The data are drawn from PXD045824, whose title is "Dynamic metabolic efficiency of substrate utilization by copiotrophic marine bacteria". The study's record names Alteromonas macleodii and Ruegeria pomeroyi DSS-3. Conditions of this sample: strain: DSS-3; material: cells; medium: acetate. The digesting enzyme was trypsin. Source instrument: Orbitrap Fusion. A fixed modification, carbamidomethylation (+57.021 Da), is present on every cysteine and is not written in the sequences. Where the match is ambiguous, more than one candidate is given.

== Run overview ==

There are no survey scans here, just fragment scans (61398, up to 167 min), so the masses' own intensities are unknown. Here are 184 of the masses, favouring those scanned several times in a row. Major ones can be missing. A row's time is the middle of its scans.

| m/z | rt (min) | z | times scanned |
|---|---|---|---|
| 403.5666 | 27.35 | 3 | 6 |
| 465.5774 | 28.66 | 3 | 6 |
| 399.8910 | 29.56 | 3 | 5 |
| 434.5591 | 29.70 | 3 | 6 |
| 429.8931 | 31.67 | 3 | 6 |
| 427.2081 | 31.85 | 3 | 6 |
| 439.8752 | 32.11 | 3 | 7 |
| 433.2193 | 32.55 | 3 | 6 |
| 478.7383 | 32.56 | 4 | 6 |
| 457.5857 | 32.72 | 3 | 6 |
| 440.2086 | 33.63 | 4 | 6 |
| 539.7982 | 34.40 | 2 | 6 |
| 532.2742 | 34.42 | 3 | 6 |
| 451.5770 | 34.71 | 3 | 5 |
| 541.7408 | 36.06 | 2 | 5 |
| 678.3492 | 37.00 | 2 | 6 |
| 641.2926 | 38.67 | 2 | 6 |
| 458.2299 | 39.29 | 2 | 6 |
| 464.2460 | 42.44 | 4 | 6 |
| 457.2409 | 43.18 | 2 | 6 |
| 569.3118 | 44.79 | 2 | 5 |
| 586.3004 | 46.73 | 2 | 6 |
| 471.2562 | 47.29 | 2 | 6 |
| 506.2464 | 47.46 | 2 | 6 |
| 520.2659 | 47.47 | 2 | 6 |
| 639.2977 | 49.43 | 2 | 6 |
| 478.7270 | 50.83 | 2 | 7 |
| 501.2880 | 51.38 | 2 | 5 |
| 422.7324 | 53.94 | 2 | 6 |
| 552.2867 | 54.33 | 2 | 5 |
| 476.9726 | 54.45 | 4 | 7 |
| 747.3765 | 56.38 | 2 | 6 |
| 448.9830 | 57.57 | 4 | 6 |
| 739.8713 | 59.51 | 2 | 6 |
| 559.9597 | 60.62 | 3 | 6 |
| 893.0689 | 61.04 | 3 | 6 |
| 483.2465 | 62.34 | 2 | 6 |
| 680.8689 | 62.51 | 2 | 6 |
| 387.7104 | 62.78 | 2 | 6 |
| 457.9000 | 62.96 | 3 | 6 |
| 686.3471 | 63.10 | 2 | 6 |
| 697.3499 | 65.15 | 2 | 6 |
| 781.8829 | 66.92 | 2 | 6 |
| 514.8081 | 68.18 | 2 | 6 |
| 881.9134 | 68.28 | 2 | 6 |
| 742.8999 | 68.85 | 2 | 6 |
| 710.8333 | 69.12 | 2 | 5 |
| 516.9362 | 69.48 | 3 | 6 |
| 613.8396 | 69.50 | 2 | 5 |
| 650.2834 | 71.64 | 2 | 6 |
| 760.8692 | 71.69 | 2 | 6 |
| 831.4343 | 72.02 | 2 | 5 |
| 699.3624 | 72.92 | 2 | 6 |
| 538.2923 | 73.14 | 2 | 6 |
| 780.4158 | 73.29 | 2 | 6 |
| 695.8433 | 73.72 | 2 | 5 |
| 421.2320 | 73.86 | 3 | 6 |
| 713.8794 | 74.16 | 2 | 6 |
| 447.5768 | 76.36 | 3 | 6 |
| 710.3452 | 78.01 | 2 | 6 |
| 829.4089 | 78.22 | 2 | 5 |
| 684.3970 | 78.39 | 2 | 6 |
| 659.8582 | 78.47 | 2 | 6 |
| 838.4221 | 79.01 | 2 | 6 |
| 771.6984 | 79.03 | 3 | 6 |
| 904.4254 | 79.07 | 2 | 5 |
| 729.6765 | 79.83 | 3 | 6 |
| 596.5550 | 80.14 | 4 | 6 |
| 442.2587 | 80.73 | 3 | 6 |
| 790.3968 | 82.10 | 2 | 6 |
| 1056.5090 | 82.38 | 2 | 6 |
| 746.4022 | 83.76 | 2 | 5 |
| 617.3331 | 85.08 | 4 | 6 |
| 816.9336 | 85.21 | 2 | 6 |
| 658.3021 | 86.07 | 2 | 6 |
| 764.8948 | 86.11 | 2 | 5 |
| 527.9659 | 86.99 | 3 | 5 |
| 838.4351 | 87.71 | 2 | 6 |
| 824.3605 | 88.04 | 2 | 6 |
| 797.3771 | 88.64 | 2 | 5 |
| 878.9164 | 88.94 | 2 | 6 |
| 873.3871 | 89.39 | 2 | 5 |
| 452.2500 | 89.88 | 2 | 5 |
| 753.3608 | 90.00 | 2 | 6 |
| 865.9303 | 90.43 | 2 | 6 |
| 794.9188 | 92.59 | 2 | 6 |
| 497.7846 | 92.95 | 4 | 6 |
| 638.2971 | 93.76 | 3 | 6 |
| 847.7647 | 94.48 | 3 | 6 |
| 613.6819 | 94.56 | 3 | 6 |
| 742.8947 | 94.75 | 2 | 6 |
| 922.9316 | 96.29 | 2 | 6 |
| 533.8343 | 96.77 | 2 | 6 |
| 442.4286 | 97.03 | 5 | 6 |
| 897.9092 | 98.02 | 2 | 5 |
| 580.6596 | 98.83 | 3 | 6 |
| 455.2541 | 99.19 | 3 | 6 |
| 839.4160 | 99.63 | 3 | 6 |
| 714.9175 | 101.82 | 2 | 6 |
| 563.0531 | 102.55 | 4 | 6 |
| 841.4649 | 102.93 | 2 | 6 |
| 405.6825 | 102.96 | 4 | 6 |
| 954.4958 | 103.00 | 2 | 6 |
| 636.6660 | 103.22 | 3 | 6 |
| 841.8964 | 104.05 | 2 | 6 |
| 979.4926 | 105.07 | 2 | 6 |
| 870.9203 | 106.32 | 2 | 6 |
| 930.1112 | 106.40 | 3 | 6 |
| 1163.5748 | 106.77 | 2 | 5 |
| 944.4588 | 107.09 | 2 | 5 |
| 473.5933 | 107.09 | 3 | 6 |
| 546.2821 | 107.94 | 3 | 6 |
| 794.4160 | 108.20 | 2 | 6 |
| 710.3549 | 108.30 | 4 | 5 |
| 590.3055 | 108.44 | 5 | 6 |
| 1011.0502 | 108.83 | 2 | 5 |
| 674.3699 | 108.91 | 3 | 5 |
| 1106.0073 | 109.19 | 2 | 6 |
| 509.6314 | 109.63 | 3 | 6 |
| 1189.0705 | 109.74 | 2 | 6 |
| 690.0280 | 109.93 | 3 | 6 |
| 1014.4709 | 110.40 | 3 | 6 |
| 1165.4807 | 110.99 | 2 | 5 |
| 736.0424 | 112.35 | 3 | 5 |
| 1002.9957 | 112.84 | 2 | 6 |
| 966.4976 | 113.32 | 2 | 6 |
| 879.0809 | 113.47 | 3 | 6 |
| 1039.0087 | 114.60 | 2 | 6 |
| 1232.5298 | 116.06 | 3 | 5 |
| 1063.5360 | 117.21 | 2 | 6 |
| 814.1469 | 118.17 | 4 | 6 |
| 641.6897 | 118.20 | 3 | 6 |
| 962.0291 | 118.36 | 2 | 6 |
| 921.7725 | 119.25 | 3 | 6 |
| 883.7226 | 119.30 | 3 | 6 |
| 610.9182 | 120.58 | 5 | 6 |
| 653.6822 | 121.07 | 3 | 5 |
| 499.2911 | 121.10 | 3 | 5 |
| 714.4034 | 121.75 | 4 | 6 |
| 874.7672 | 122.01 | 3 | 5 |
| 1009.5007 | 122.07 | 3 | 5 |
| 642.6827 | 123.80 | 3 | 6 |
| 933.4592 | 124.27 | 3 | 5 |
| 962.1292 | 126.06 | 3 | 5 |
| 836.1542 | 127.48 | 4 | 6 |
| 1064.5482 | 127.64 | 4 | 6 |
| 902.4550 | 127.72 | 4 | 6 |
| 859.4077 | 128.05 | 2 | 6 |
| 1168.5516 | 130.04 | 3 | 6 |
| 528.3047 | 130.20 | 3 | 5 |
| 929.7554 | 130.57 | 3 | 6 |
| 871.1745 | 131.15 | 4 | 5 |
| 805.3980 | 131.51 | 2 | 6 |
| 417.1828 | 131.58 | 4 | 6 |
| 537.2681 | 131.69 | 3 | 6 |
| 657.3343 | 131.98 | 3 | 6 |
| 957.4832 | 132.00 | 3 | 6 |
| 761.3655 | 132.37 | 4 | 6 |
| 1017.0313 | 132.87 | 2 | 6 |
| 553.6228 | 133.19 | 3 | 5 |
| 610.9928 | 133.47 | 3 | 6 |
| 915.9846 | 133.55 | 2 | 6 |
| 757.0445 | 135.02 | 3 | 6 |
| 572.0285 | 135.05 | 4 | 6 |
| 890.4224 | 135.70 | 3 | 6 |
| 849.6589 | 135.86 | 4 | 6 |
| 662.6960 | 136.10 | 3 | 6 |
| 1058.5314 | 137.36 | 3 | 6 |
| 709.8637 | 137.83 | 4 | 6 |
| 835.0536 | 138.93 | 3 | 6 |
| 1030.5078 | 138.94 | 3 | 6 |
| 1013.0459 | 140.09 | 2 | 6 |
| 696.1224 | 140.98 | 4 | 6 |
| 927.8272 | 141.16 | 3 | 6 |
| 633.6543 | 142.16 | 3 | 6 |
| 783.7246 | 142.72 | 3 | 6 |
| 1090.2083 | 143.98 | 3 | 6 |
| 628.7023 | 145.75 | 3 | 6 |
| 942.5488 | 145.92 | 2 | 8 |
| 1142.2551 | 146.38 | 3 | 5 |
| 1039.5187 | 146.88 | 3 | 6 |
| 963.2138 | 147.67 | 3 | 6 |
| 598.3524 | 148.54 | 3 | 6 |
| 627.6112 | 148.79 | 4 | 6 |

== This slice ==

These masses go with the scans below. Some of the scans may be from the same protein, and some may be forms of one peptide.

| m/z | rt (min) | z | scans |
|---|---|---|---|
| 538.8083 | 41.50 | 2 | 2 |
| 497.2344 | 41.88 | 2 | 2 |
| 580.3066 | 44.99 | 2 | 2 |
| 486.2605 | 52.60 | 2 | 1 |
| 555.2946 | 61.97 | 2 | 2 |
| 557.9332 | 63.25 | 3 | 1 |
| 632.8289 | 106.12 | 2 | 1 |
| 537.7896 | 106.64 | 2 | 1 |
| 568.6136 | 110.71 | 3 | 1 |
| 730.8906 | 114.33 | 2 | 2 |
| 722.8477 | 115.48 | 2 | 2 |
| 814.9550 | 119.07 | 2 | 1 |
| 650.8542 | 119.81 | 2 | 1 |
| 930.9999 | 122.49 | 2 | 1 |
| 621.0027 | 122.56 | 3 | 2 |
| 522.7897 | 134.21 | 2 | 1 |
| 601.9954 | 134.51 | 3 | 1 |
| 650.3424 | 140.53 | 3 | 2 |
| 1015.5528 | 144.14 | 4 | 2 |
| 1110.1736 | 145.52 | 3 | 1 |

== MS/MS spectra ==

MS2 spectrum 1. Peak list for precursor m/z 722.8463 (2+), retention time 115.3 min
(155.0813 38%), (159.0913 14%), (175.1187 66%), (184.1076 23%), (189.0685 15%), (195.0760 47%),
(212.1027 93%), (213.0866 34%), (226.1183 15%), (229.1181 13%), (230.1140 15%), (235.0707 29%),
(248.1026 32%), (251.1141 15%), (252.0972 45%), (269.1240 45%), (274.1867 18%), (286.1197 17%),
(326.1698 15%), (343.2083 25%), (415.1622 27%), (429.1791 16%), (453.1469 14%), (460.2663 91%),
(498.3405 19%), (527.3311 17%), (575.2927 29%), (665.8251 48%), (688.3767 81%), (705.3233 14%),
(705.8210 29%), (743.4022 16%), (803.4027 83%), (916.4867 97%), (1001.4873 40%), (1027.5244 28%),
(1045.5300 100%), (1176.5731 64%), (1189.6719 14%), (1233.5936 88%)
Proposed sequence: NPGMELDLDWVR (near certain, 99%)
Fragment ions:
155.0813 → int. PG
159.0913 → imm W
175.1187 → y1
184.1076 → a2
189.0685 → int. GM
195.0760 → b2-NH3
212.1027 → b2
229.1181 → int. LD
251.1141 → b3-H2O
252.0972 → b3-NH3
269.1240 → b3
274.1867 → y2
286.1197 → int. PGM
415.1622 → int. PGME
460.2663 → y3
575.2927 → y4
665.8251 → y11++
688.3767 → y5
803.4027 → y6
916.4867 → y7
1027.5244 → y8-H2O
1045.5300 → y8
1176.5731 → y9
1233.5936 → y10

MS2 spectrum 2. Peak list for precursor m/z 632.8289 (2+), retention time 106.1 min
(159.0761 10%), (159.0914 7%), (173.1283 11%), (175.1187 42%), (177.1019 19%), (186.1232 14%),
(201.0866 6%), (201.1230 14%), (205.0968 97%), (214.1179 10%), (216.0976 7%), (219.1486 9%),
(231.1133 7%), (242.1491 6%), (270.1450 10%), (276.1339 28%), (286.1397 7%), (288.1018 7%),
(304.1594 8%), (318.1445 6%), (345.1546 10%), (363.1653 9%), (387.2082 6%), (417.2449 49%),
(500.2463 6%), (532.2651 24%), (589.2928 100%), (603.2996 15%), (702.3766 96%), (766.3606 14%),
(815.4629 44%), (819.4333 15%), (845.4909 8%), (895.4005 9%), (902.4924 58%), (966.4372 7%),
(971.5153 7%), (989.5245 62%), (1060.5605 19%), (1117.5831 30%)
Proposed sequence: FGASSLLGDIER (near certain, 99%)
Fragment ions:
159.0761 → int. AS
173.1283 → int. SL-CO
175.1187 → y1
177.1019 → a2
201.1230 → int. SL
205.0968 → b2
216.0976 → int. GAS
276.1339 → b3
286.1397 → int. LGD
304.1594 → y2
345.1546 → b4-H2O
363.1653 → b4
417.2449 → y3
589.2928 → y5
702.3766 → y6
815.4629 → y7
902.4924 → y8
971.5153 → y9-H2O
989.5245 → y9
1060.5605 → y10
1117.5831 → y11

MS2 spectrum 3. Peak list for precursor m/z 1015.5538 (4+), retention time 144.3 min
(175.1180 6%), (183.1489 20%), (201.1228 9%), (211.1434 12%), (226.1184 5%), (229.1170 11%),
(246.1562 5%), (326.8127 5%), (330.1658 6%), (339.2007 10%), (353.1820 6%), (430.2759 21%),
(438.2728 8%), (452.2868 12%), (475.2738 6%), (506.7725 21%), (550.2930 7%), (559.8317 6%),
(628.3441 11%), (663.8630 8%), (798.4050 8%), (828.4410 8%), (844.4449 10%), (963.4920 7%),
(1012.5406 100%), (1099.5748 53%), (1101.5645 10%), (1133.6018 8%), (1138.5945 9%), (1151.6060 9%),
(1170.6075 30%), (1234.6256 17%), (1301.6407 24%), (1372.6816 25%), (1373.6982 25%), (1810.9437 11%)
Proposed sequence: none found

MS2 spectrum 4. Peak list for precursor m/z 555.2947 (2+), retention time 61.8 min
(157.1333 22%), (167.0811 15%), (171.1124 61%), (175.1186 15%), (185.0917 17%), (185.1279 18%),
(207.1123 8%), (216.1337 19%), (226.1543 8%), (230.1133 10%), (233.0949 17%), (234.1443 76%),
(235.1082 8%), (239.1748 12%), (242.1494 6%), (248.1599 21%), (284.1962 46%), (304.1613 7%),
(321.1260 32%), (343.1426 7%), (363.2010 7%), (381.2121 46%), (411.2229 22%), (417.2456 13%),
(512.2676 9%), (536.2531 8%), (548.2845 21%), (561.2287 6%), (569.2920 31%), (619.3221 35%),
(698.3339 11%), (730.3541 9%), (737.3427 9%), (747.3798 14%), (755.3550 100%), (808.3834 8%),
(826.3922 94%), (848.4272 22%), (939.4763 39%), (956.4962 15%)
Proposed sequence: GILAGEGTYTK (near certain, 99%)
Fragment ions:
157.1333 → int. LA-CO
171.1124 → b2
185.1279 → int. LA
242.1494 → int. LAG
248.1599 → y2
284.1962 → b3
411.2229 → y3
512.2676 → y4
569.2920 → y5
698.3339 → y6
737.3427 → y7-H2O
755.3550 → y7
808.3834 → y8-H2O
826.3922 → y8
939.4763 → y9

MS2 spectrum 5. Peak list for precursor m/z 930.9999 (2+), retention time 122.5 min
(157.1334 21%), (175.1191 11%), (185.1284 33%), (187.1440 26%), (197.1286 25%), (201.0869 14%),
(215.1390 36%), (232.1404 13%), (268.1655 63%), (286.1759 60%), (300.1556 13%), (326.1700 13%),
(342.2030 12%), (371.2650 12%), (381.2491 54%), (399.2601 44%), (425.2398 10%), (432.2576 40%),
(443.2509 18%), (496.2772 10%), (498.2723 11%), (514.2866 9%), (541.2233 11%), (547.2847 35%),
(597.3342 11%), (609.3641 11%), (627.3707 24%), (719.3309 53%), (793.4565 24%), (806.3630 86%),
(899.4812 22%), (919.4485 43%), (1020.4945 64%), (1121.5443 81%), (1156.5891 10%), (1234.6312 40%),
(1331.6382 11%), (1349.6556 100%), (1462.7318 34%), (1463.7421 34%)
Proposed sequence: AITLIDLTTLSGDDTVGR (near certain, 99%)
Fragment ions:
157.1334 → a2
175.1191 → y1
185.1284 → b2
187.1440 → int. IT-CO
197.1286 → int. IT-H2O
215.1390 → int. IT
232.1404 → y2
268.1655 → b3-H2O
286.1759 → b3
342.2030 → int. LID
371.2650 → a4
381.2491 → b4-H2O
399.2601 → b4
432.2576 → y4
443.2509 → int. TLID
547.2847 → y5
609.3641 → b6-H2O
627.3707 → b6
719.3309 → y7
806.3630 → y8
919.4485 → y9
1020.4945 → y10
1121.5443 → y11
1234.6312 → y12
1331.6382 → y13-H2O
1349.6556 → y13
1462.7318 → y14
1463.7421 → y14 isotope

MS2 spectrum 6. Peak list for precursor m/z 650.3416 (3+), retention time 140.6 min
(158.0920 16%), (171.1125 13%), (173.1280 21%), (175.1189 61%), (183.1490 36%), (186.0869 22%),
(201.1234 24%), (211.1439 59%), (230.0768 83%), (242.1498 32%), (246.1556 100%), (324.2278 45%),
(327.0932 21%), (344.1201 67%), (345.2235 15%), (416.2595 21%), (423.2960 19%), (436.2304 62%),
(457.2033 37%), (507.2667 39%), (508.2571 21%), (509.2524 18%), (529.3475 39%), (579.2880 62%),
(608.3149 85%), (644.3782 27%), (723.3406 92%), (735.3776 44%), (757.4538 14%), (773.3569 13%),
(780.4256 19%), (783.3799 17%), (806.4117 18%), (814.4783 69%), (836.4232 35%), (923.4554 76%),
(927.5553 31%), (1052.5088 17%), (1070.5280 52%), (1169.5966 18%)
Proposed sequence: DNNLPLIVFSLDTAGGFR (near certain, 99%)
Fragment ions:
158.0920 → y1-NH3
173.1280 → int. SL-CO
175.1189 → y1
183.1490 → int. LP-CO
186.0869 → int. AGG
201.1234 → int. SL
211.1439 → int. LP
230.0768 → b2
324.2278 → int. LPL
327.0932 → b3-NH3
344.1201 → b3
423.2960 → int. PLIV
436.2304 → y4
457.2033 → b4
507.2667 → y5
608.3149 → y6
723.3406 → y7
780.4256 → b7
836.4232 → y8
923.4554 → y9
1052.5088 → y10-H2O
1070.5280 → y10
1169.5966 → y11

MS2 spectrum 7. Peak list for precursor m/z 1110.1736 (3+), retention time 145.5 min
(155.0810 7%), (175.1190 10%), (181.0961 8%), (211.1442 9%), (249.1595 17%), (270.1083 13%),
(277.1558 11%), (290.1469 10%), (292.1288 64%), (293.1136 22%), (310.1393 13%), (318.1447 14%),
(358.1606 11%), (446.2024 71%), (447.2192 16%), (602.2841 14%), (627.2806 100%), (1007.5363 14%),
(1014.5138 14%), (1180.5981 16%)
Proposed sequence: no peptide assigned

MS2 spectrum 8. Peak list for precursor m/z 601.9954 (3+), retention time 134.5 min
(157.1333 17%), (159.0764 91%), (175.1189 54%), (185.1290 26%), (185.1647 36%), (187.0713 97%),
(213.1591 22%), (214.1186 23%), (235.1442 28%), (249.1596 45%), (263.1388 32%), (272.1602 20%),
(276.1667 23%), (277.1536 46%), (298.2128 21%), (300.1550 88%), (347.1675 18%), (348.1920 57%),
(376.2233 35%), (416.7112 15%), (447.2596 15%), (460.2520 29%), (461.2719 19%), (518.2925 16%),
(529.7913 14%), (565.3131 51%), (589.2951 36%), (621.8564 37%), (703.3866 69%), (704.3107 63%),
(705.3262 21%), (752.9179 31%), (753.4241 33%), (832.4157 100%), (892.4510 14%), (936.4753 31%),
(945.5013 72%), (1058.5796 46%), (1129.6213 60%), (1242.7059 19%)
Proposed sequence: DALVYLALIKDELGDR (very likely, 90%)
Fragment ions:
157.1333 → int. AL-CO
159.0764 → a2
175.1189 → y1
185.1290 → int. AL
185.1647 → int. LV-CO
187.0713 → b2
213.1591 → int. LV
235.1442 → int. VY-CO
249.1596 → int. YL-CO
263.1388 → int. VY
272.1602 → a3
277.1536 → int. YL
298.2128 → int. LAL
300.1550 → b3
347.1675 → y3
348.1920 → int. YLA
376.2233 → int. LVY
416.7112 → y7++
447.2596 → int. ALVY
460.2520 → y4
529.7913 → y9++
565.3131 → y10++
589.2951 → y5
621.8564 → y11++
703.3866 → y12++
752.9179 → y13++
753.4241 → y13++ isotope
832.4157 → y7
945.5013 → y8
1058.5796 → y9
1129.6213 → y10
1242.7059 → y11

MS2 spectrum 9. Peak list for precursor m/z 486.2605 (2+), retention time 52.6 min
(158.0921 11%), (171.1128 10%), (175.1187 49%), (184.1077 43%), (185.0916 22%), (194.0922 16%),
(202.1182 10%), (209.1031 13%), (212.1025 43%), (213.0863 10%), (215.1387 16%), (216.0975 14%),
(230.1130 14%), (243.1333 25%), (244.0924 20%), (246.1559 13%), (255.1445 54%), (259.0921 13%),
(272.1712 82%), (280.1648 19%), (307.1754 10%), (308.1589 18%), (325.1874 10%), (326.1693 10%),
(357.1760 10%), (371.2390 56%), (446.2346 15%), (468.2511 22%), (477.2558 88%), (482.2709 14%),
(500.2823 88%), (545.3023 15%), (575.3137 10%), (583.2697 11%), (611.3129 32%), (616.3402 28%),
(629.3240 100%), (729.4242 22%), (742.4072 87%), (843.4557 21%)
Proposed sequence: QTLEEVPR (near certain, 99%)
Fragment ions:
158.0921 → y1-NH3
175.1187 → y1
202.1182 → a2
212.1025 → b2-H2O
213.0863 → b2-NH3
215.1387 → int. TL
230.1130 → b2
243.1333 → int. LE
255.1445 → y2-NH3
259.0921 → int. EE
272.1712 → y2
325.1874 → b3-H2O
326.1693 → b3-NH3
371.2390 → y3
477.2558 → parent-H2O++
482.2709 → y4-H2O
500.2823 → y4
583.2697 → b5-H2O
611.3129 → y5-H2O
629.3240 → y5
742.4072 → y6
843.4557 → y7

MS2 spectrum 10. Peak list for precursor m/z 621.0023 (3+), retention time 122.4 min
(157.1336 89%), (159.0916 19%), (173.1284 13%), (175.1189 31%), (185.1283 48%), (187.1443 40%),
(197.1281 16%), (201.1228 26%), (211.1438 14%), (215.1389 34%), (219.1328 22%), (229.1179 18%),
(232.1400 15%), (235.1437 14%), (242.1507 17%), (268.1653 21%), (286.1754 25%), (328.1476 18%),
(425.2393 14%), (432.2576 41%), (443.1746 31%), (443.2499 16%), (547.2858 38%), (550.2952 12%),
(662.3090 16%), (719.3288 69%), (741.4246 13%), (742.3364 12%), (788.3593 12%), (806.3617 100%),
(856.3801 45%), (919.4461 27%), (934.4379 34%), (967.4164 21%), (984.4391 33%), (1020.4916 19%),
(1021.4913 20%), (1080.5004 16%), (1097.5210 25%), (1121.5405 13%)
The same neutral mass as scan 5, in a different charge state and at about the same time. The peaks in common include scan 5's y2, y4, y5, y7, y8, y9, y10 and y11.
Proposed sequence: AITLIDLTTLSGDDTVGR (near certain, 99%)
Fragment ions:
157.1336 → a2
173.1284 → int. LS-CO
175.1189 → y1
185.1283 → b2
187.1443 → int. IT-CO
197.1281 → int. IT-H2O
201.1228 → int. LS
215.1389 → int. IT
229.1179 → int. ID
232.1400 → y2
268.1653 → b3-H2O
286.1754 → b3
432.2576 → y4
443.2499 → int. TLID
547.2858 → y5
662.3090 → y6
719.3288 → y7
788.3593 → y8-H2O
806.3617 → y8
919.4461 → y9
1020.4916 → y10
1021.4913 → y10 isotope
1121.5405 → y11

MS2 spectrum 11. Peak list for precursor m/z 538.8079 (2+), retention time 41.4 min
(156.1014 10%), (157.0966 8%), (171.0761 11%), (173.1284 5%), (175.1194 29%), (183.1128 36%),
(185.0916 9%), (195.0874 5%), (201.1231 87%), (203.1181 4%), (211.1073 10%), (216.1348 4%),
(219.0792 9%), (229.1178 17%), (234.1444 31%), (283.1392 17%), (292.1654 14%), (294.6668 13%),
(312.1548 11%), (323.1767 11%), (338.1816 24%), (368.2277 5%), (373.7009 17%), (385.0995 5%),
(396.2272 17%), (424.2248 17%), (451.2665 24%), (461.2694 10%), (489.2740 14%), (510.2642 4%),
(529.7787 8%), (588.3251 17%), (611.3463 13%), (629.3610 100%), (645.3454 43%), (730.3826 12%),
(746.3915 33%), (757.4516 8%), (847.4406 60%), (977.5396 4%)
Proposed sequence: VGYKPAGGISK (near certain, 99%)
Fragment ions:
157.0966 → b2
216.1348 → y2-H2O
234.1444 → y2
283.1392 → int. PAGG
292.1654 → a3
461.2694 → y5
489.2740 → y10++
611.3463 → y7-H2O
629.3610 → y7
730.3826 → b8
757.4516 → y8
977.5396 → y10
Probably mixed in: EVTTGHIYR (2+, m/z 538.28): y1 175.1194, b2 229.1178, y2 338.1816, y3 451.2665, y4 588.3251, y5 645.3454, y6 746.3915, y7 847.4406

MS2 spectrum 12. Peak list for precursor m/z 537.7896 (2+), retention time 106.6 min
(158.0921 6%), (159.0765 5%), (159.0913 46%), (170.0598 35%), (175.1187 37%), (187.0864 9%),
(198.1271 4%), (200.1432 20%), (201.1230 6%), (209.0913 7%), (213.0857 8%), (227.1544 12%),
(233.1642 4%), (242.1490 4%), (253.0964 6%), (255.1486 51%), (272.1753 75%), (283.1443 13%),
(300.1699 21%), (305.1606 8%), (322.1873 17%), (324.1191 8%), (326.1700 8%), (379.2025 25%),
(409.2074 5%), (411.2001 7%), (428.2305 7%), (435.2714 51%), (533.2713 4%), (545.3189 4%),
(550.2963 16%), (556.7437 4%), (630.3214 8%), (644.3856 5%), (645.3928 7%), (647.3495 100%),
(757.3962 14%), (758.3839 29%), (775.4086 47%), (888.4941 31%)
Proposed sequence: WLQPDLFR (near certain, 99%)
Fragment ions:
158.0921 → y1-NH3
159.0913 → imm W
175.1187 → y1
213.0857 → int. PD
242.1490 → int. LQ
272.1753 → a2
300.1699 → b2
305.1606 → y2-NH3
322.1873 → y2
326.1700 → int. PDL
379.2025 → y6-H2O++
411.2001 → b3-NH3
428.2305 → b3
435.2714 → y3
533.2713 → y4-NH3
550.2963 → y4
630.3214 → y5-NH3
647.3495 → y5
757.3962 → y6-H2O
758.3839 → y6-NH3
775.4086 → y6
888.4941 → y7

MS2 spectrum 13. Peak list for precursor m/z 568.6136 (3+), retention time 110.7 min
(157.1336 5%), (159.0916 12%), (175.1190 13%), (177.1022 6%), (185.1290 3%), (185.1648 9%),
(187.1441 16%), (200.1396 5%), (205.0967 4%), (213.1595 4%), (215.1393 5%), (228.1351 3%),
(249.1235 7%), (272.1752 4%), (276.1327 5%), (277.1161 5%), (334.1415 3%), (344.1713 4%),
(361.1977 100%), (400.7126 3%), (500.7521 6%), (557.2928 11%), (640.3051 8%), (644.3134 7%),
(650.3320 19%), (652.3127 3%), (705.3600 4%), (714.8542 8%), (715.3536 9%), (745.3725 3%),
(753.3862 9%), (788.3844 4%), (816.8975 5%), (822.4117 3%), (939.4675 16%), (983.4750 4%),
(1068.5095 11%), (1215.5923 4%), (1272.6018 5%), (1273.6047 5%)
Proposed sequence: AGFEWLAERPADWR (near certain, 99%)
Fragment ions:
157.1336 → int. LA-CO
159.0916 → imm W
175.1190 → y1
177.1022 → int. GF-CO
185.1290 → int. LA
205.0967 → int. GF
249.1235 → int. FE-CO
276.1327 → b3
277.1161 → int. FE
334.1415 → int. GFE
344.1713 → y2-NH3
361.1977 → y2
400.7126 → y6++
500.7521 → y8++
557.2928 → y9++
644.3134 → y5
650.3320 → y10++
714.8542 → y11++
715.3536 → y11++ isotope
788.3844 → y12++
816.8975 → y13++
983.4750 → y8-NH3

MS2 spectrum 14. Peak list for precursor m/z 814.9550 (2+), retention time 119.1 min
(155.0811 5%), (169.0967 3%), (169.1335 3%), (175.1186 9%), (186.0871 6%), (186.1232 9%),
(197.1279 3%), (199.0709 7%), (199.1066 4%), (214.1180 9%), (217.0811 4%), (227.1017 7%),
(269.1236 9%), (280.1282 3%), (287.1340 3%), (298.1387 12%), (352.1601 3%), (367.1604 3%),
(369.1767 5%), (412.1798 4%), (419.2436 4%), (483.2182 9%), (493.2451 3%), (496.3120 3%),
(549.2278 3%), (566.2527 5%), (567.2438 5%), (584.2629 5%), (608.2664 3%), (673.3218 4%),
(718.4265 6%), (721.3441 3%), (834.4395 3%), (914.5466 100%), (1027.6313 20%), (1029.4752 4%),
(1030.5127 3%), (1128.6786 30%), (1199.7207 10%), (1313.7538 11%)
Proposed sequence: ESVNATLPVSLVMIR (near certain, 99%)
Fragment ions:
169.1335 → int. PV-CO
175.1186 → y1
186.0871 → int. NA
186.1232 → int. VN-CO
197.1279 → int. PV
199.0709 → b2-H2O
214.1180 → int. VN
217.0811 → b2
269.1236 → int. NAT-H2O
287.1340 → int. NAT
298.1387 → b3-H2O
412.1798 → b4-H2O
419.2436 → y3
483.2182 → b5-H2O
496.3120 → int. PVSLV
584.2629 → b6-H2O
718.4265 → y6
914.5466 → y8
1027.6313 → y9
1128.6786 → y10
1199.7207 → y11
1313.7538 → y12

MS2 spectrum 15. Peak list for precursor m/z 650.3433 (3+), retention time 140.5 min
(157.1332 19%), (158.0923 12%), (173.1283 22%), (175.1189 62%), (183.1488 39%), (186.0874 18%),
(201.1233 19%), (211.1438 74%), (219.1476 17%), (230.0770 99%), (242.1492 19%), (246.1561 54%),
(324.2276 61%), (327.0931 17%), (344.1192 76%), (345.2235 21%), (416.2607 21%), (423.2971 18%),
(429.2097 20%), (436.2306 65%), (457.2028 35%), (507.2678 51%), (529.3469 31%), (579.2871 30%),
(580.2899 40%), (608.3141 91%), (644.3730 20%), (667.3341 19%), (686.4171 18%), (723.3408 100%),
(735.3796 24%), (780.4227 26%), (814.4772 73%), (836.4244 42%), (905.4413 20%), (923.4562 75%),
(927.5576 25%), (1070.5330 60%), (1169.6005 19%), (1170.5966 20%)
The same precursor as scan 6 and at about the same time. The peaks in common include scan 6's y4, y5, y6, y7, y8, y9, y10 and y11.
Proposed sequence: DNNLPLIVFSLDTAGGFR (near certain, 99%)
Fragment ions:
158.0923 → y1-NH3
173.1283 → int. SL-CO
175.1189 → y1
183.1488 → int. LP-CO
186.0874 → int. AGG
201.1233 → int. SL
211.1438 → int. LP
230.0770 → b2
324.2276 → int. LPL
327.0931 → b3-NH3
344.1192 → b3
423.2971 → int. PLIV
429.2097 → a4
436.2306 → y4
457.2028 → b4
507.2678 → y5
608.3141 → y6
667.3341 → b6
723.3408 → y7
780.4227 → b7
836.4244 → y8
905.4413 → y9-H2O
923.4562 → y9
1070.5330 → y10
1169.6005 → y11
1170.5966 → y11 isotope

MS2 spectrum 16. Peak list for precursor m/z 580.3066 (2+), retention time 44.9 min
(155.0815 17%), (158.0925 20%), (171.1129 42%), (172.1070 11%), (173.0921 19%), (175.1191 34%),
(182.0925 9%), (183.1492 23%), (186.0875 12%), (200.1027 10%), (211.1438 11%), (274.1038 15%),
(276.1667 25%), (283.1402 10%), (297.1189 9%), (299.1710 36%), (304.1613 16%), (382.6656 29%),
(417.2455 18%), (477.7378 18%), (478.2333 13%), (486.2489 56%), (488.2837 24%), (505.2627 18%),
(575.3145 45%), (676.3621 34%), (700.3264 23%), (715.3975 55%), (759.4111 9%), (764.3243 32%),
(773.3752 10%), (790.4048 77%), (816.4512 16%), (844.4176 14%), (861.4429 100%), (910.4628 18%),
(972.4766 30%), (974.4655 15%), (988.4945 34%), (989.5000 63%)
Proposed sequence: AVQANTSAIER (near certain, 99%)
Fragment ions:
158.0925 → y1-NH3
171.1129 → b2
172.1070 → int. QA-CO
175.1191 → y1
186.0875 → int. AN
200.1027 → int. QA
299.1710 → b3
304.1613 → y2
417.2455 → y3
486.2489 → y9-H2O++
488.2837 → y4
575.3145 → y5
676.3621 → y6
773.3752 → y7-NH3
790.4048 → y7
844.4176 → y8-NH3
861.4429 → y8
972.4766 → y9-NH3
989.5000 → y9
Probably mixed in: ATGDTPLTEGAK (2+, m/z 580.79): b2 173.0921, y5 505.2627, y7 715.3975, y8 816.4512, y10 988.4945

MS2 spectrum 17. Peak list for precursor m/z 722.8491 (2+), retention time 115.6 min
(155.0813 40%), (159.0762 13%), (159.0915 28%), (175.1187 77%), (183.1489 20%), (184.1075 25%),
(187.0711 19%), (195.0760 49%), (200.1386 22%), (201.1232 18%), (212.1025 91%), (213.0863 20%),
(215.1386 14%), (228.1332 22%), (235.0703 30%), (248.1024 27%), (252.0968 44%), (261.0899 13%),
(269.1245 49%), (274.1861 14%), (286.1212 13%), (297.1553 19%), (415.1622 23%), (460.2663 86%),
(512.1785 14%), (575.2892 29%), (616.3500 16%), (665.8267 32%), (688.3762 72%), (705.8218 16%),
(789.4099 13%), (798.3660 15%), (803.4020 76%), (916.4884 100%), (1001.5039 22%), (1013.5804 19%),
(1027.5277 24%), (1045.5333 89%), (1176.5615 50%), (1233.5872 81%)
Same precursor as scan 1 and at about the same time. Recurring here: that scan's y4, y5, y6, y7, y8, y9, y10 and y11++.
Proposed sequence: NPGMELDLDWVR (near certain, 99%)
Fragment ions:
155.0813 → int. PG
159.0915 → imm W
175.1187 → y1
184.1075 → a2
195.0760 → b2-NH3
212.1025 → b2
252.0968 → b3-NH3
261.0899 → int. ME
269.1245 → b3
274.1861 → y2
286.1212 → int. PGM
415.1622 → int. PGME
460.2663 → y3
512.1785 → b5-NH3
575.2892 → y4
665.8267 → y11++
688.3762 → y5
803.4020 → y6
916.4884 → y7
1027.5277 → y8-H2O
1045.5333 → y8
1176.5615 → y9
1233.5872 → y10

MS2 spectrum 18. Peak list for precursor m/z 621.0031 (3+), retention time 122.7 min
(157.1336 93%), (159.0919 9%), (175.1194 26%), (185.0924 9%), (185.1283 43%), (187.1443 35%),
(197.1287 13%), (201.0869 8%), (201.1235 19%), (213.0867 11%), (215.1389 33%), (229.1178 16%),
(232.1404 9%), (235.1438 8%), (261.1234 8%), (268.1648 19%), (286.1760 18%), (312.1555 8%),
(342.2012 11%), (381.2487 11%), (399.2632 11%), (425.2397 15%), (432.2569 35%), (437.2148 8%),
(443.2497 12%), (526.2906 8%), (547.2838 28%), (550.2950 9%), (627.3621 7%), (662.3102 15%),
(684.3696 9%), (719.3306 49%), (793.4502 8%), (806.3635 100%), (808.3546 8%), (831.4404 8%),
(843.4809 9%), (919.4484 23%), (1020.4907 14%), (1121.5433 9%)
The same neutral mass as scan 5, in a different charge state and at about the same time. Recurring here: that scan's y2, y4, y5, y7, y8, y9, y10 and y11.
Proposed sequence: AITLIDLTTLSGDDTVGR (near certain, 99%)
Fragment ions:
157.1336 → a2
175.1194 → y1
185.1283 → b2
187.1443 → int. IT-CO
197.1287 → int. IT-H2O
201.1235 → int. LS
215.1389 → int. IT
229.1178 → int. ID
232.1404 → y2
268.1648 → b3-H2O
286.1760 → b3
342.2012 → int. LID
381.2487 → b4-H2O
399.2632 → b4
432.2569 → y4
443.2497 → int. TLID
547.2838 → y5
662.3102 → y6
719.3306 → y7
806.3635 → y8
919.4484 → y9
1020.4907 → y10
1121.5433 → y11

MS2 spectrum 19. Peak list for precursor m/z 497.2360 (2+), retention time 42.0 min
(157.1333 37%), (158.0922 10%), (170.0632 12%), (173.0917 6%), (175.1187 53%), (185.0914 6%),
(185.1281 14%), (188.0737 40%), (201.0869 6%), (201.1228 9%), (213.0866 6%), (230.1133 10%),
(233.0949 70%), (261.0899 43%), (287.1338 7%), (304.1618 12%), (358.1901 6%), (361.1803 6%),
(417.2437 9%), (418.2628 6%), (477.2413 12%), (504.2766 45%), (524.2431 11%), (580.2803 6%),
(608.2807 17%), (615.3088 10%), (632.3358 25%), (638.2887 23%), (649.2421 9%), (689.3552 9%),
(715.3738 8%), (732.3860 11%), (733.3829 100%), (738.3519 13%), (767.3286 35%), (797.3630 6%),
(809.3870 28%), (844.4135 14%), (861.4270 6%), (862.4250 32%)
Proposed sequence: METQSLER (near certain, 99%)
Fragment ions:
158.0922 → y1-NH3
175.1187 → y1
201.1228 → int. SL
230.1133 → int. TQ
233.0949 → a2
261.0899 → b2
287.1338 → y2-NH3
304.1618 → y2
358.1901 → y6-H2O++
417.2437 → y3
504.2766 → y4
615.3088 → y5-NH3
632.3358 → y5
715.3738 → y6-H2O
733.3829 → y6
844.4135 → y7-H2O
862.4250 → y7

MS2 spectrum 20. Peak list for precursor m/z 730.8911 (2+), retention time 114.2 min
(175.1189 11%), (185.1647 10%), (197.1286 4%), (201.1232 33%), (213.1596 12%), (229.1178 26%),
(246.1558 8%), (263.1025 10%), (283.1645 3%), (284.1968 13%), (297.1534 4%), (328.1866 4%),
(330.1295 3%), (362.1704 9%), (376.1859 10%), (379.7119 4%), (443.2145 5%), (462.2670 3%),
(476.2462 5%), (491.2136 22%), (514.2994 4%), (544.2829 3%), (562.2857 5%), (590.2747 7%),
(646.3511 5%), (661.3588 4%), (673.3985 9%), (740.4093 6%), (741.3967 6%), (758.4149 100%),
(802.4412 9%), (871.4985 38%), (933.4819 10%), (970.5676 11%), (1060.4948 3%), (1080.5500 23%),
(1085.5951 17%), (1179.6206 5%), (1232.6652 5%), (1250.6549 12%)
Proposed sequence: DLFDVLPAQSISR (near certain, 99%)
Fragment ions:
175.1189 → y1
185.1647 → int. VL-CO
201.1232 → a2
213.1596 → int. VL
229.1178 → b2
263.1025 → int. FD
297.1534 → int. PAQ
328.1866 → int. DVL
362.1704 → int. FDV
376.1859 → b3
379.7119 → y7++
462.2670 → y4
491.2136 → b4
661.3588 → y6
740.4093 → y7-H2O
758.4149 → y7
871.4985 → y8
970.5676 → y9
1085.5951 → y10
1232.6652 → y11

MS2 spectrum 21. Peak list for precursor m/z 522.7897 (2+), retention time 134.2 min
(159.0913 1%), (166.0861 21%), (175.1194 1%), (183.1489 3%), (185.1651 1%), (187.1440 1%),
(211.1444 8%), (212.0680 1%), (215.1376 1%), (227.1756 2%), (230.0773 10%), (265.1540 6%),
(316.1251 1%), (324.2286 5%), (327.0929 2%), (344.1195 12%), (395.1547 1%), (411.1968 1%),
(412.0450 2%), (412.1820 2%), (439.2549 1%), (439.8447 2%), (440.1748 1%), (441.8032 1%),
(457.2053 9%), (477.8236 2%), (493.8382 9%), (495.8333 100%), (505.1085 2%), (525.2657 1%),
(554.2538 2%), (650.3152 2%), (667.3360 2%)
Against scan 6, the neutral mass is about 904.44 Da lighter. The peaks in common include scan 6's b2, b3 and b4. Shifted by that mass: that scan's y10 to 166.0861 (y1 here), y11 to 265.1540 (y2 here).
Proposed sequence: DNNLPLIVF (near certain, 99%)
Fragment ions:
166.0861 → y1
212.0680 → b2-H2O
230.0773 → b2
265.1540 → y2
316.1251 → a3
324.2286 → int. LPL
327.0929 → b3-NH3
344.1195 → b3
440.1748 → b4-NH3
457.2053 → b4
554.2538 → b5
650.3152 → b6-NH3
667.3360 → b6

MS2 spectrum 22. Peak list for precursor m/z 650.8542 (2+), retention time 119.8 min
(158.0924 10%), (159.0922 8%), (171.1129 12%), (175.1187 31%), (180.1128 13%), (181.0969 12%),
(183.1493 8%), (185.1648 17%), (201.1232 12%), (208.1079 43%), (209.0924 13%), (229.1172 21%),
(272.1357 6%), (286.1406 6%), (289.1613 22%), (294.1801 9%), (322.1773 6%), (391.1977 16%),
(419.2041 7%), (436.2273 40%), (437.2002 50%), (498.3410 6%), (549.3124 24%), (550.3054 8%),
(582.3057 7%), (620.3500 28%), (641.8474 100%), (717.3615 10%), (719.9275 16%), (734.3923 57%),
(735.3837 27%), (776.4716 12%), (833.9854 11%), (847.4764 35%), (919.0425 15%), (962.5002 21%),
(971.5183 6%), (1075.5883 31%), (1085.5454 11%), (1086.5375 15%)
Proposed sequence: QPLDLNALFGGR (near certain, 99%)
Fragment ions:
158.0924 → y1-NH3
175.1187 → y1
201.1232 → int. LD-CO
208.1079 → b2-H2O
209.0924 → b2-NH3
229.1172 → int. LD
272.1357 → y3-NH3
289.1613 → y3
322.1773 → b3-NH3
419.2041 → y4-NH3
436.2273 → y4
437.2002 → b4-NH3
549.3124 → y5
620.3500 → y6
641.8474 → parent-H2O++
717.3615 → y7-NH3
734.3923 → y7
847.4764 → y8
962.5002 → y9
1075.5883 → y10

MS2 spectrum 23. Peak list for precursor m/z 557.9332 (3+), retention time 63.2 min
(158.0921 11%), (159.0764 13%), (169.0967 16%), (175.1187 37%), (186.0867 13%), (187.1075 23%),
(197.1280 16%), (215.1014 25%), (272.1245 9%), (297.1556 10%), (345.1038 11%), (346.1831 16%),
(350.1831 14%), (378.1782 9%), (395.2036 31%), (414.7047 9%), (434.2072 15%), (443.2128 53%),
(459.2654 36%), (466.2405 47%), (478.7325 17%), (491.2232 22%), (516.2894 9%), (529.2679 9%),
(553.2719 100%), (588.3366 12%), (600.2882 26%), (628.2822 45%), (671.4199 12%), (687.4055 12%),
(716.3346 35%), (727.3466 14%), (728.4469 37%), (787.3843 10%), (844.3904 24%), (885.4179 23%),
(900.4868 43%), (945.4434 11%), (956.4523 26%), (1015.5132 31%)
Proposed sequence: (-17.03)-QLEHHVTGAYSAGYR (near certain, 99%)
Fragment ions:
158.0921 → y1-NH3
159.0764 → int. TG
175.1187 → y1
197.1280 → a2
378.1782 → y3-NH3
395.2036 → y3
414.7047 → b7++
434.2072 → b8-H2O++
443.2128 → b8++
466.2405 → y4
478.7325 → b9++
491.2232 → b4
553.2719 → y5
600.2882 → a5
628.2822 → b5
716.3346 → y6
727.3466 → b6
844.3904 → y8
885.4179 → b8
945.4434 → y9
956.4523 → b9

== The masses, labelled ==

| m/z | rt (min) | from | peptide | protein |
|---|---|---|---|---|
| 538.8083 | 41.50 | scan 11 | VGYKPAGGISK | deoC |
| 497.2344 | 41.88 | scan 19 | METQSLER | deoC |
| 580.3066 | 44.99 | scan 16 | AVQANTSAIER | deoC |
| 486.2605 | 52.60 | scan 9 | QTLEEVPR | trmB |
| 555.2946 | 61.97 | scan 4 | GILAGEGTYTK | pyrH |
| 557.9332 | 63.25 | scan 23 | (-17.03)-QLEHHVTGAYSAGYR | deoC |
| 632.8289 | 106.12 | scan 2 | FGASSLLGDIER | deoC |
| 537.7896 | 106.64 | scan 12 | WLQPDLFR | deoC |
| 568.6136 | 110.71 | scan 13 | AGFEWLAERPADWR | trmB |
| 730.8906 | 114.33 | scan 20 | DLFDVLPAQSISR | trmB |
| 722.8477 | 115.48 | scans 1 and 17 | NPGMELDLDWVR | deoC |
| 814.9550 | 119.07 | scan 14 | ESVNATLPVSLVMIR | deoC |
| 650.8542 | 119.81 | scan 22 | QPLDLNALFGGR | trmB |
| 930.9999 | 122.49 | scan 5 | AITLIDLTTLSGDDTVGR | deoC |
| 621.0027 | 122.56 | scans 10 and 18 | AITLIDLTTLSGDDTVGR | deoC |
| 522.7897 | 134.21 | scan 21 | DNNLPLIVF | pyrH |
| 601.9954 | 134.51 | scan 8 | DALVYLALIKDELGDR | deoC |
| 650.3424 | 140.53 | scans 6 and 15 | DNNLPLIVFSLDTAGGFR | pyrH |
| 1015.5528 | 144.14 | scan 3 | no label | - |
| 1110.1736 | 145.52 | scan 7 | no label | - |

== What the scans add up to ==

- Scans 1, 2, 5, 8, 10, 11, 12, 14, 16, 17, 18, 19 and 23: 10 peptides of Deoxyribose-phosphate aldolase (deoC, Q5LN45). These scans cover residues 1-8, 20-42, 65-82, 235-249, 262-272 and 275-325 of its 329 residues.
- Scans 4, 6, 15 and 21: 3 peptides of Uridylate kinase (pyrH, Q5LSV4). These scans cover residues 220-248 of its 251 residues.
- Scans 9, 13, 20 and 22: 4 peptides of tRNA (guanine-N(7)-)-methyltransferase (trmB, Q5LLK8). These scans cover residues 51-62, 122-134 and 184-205 of its 237 residues.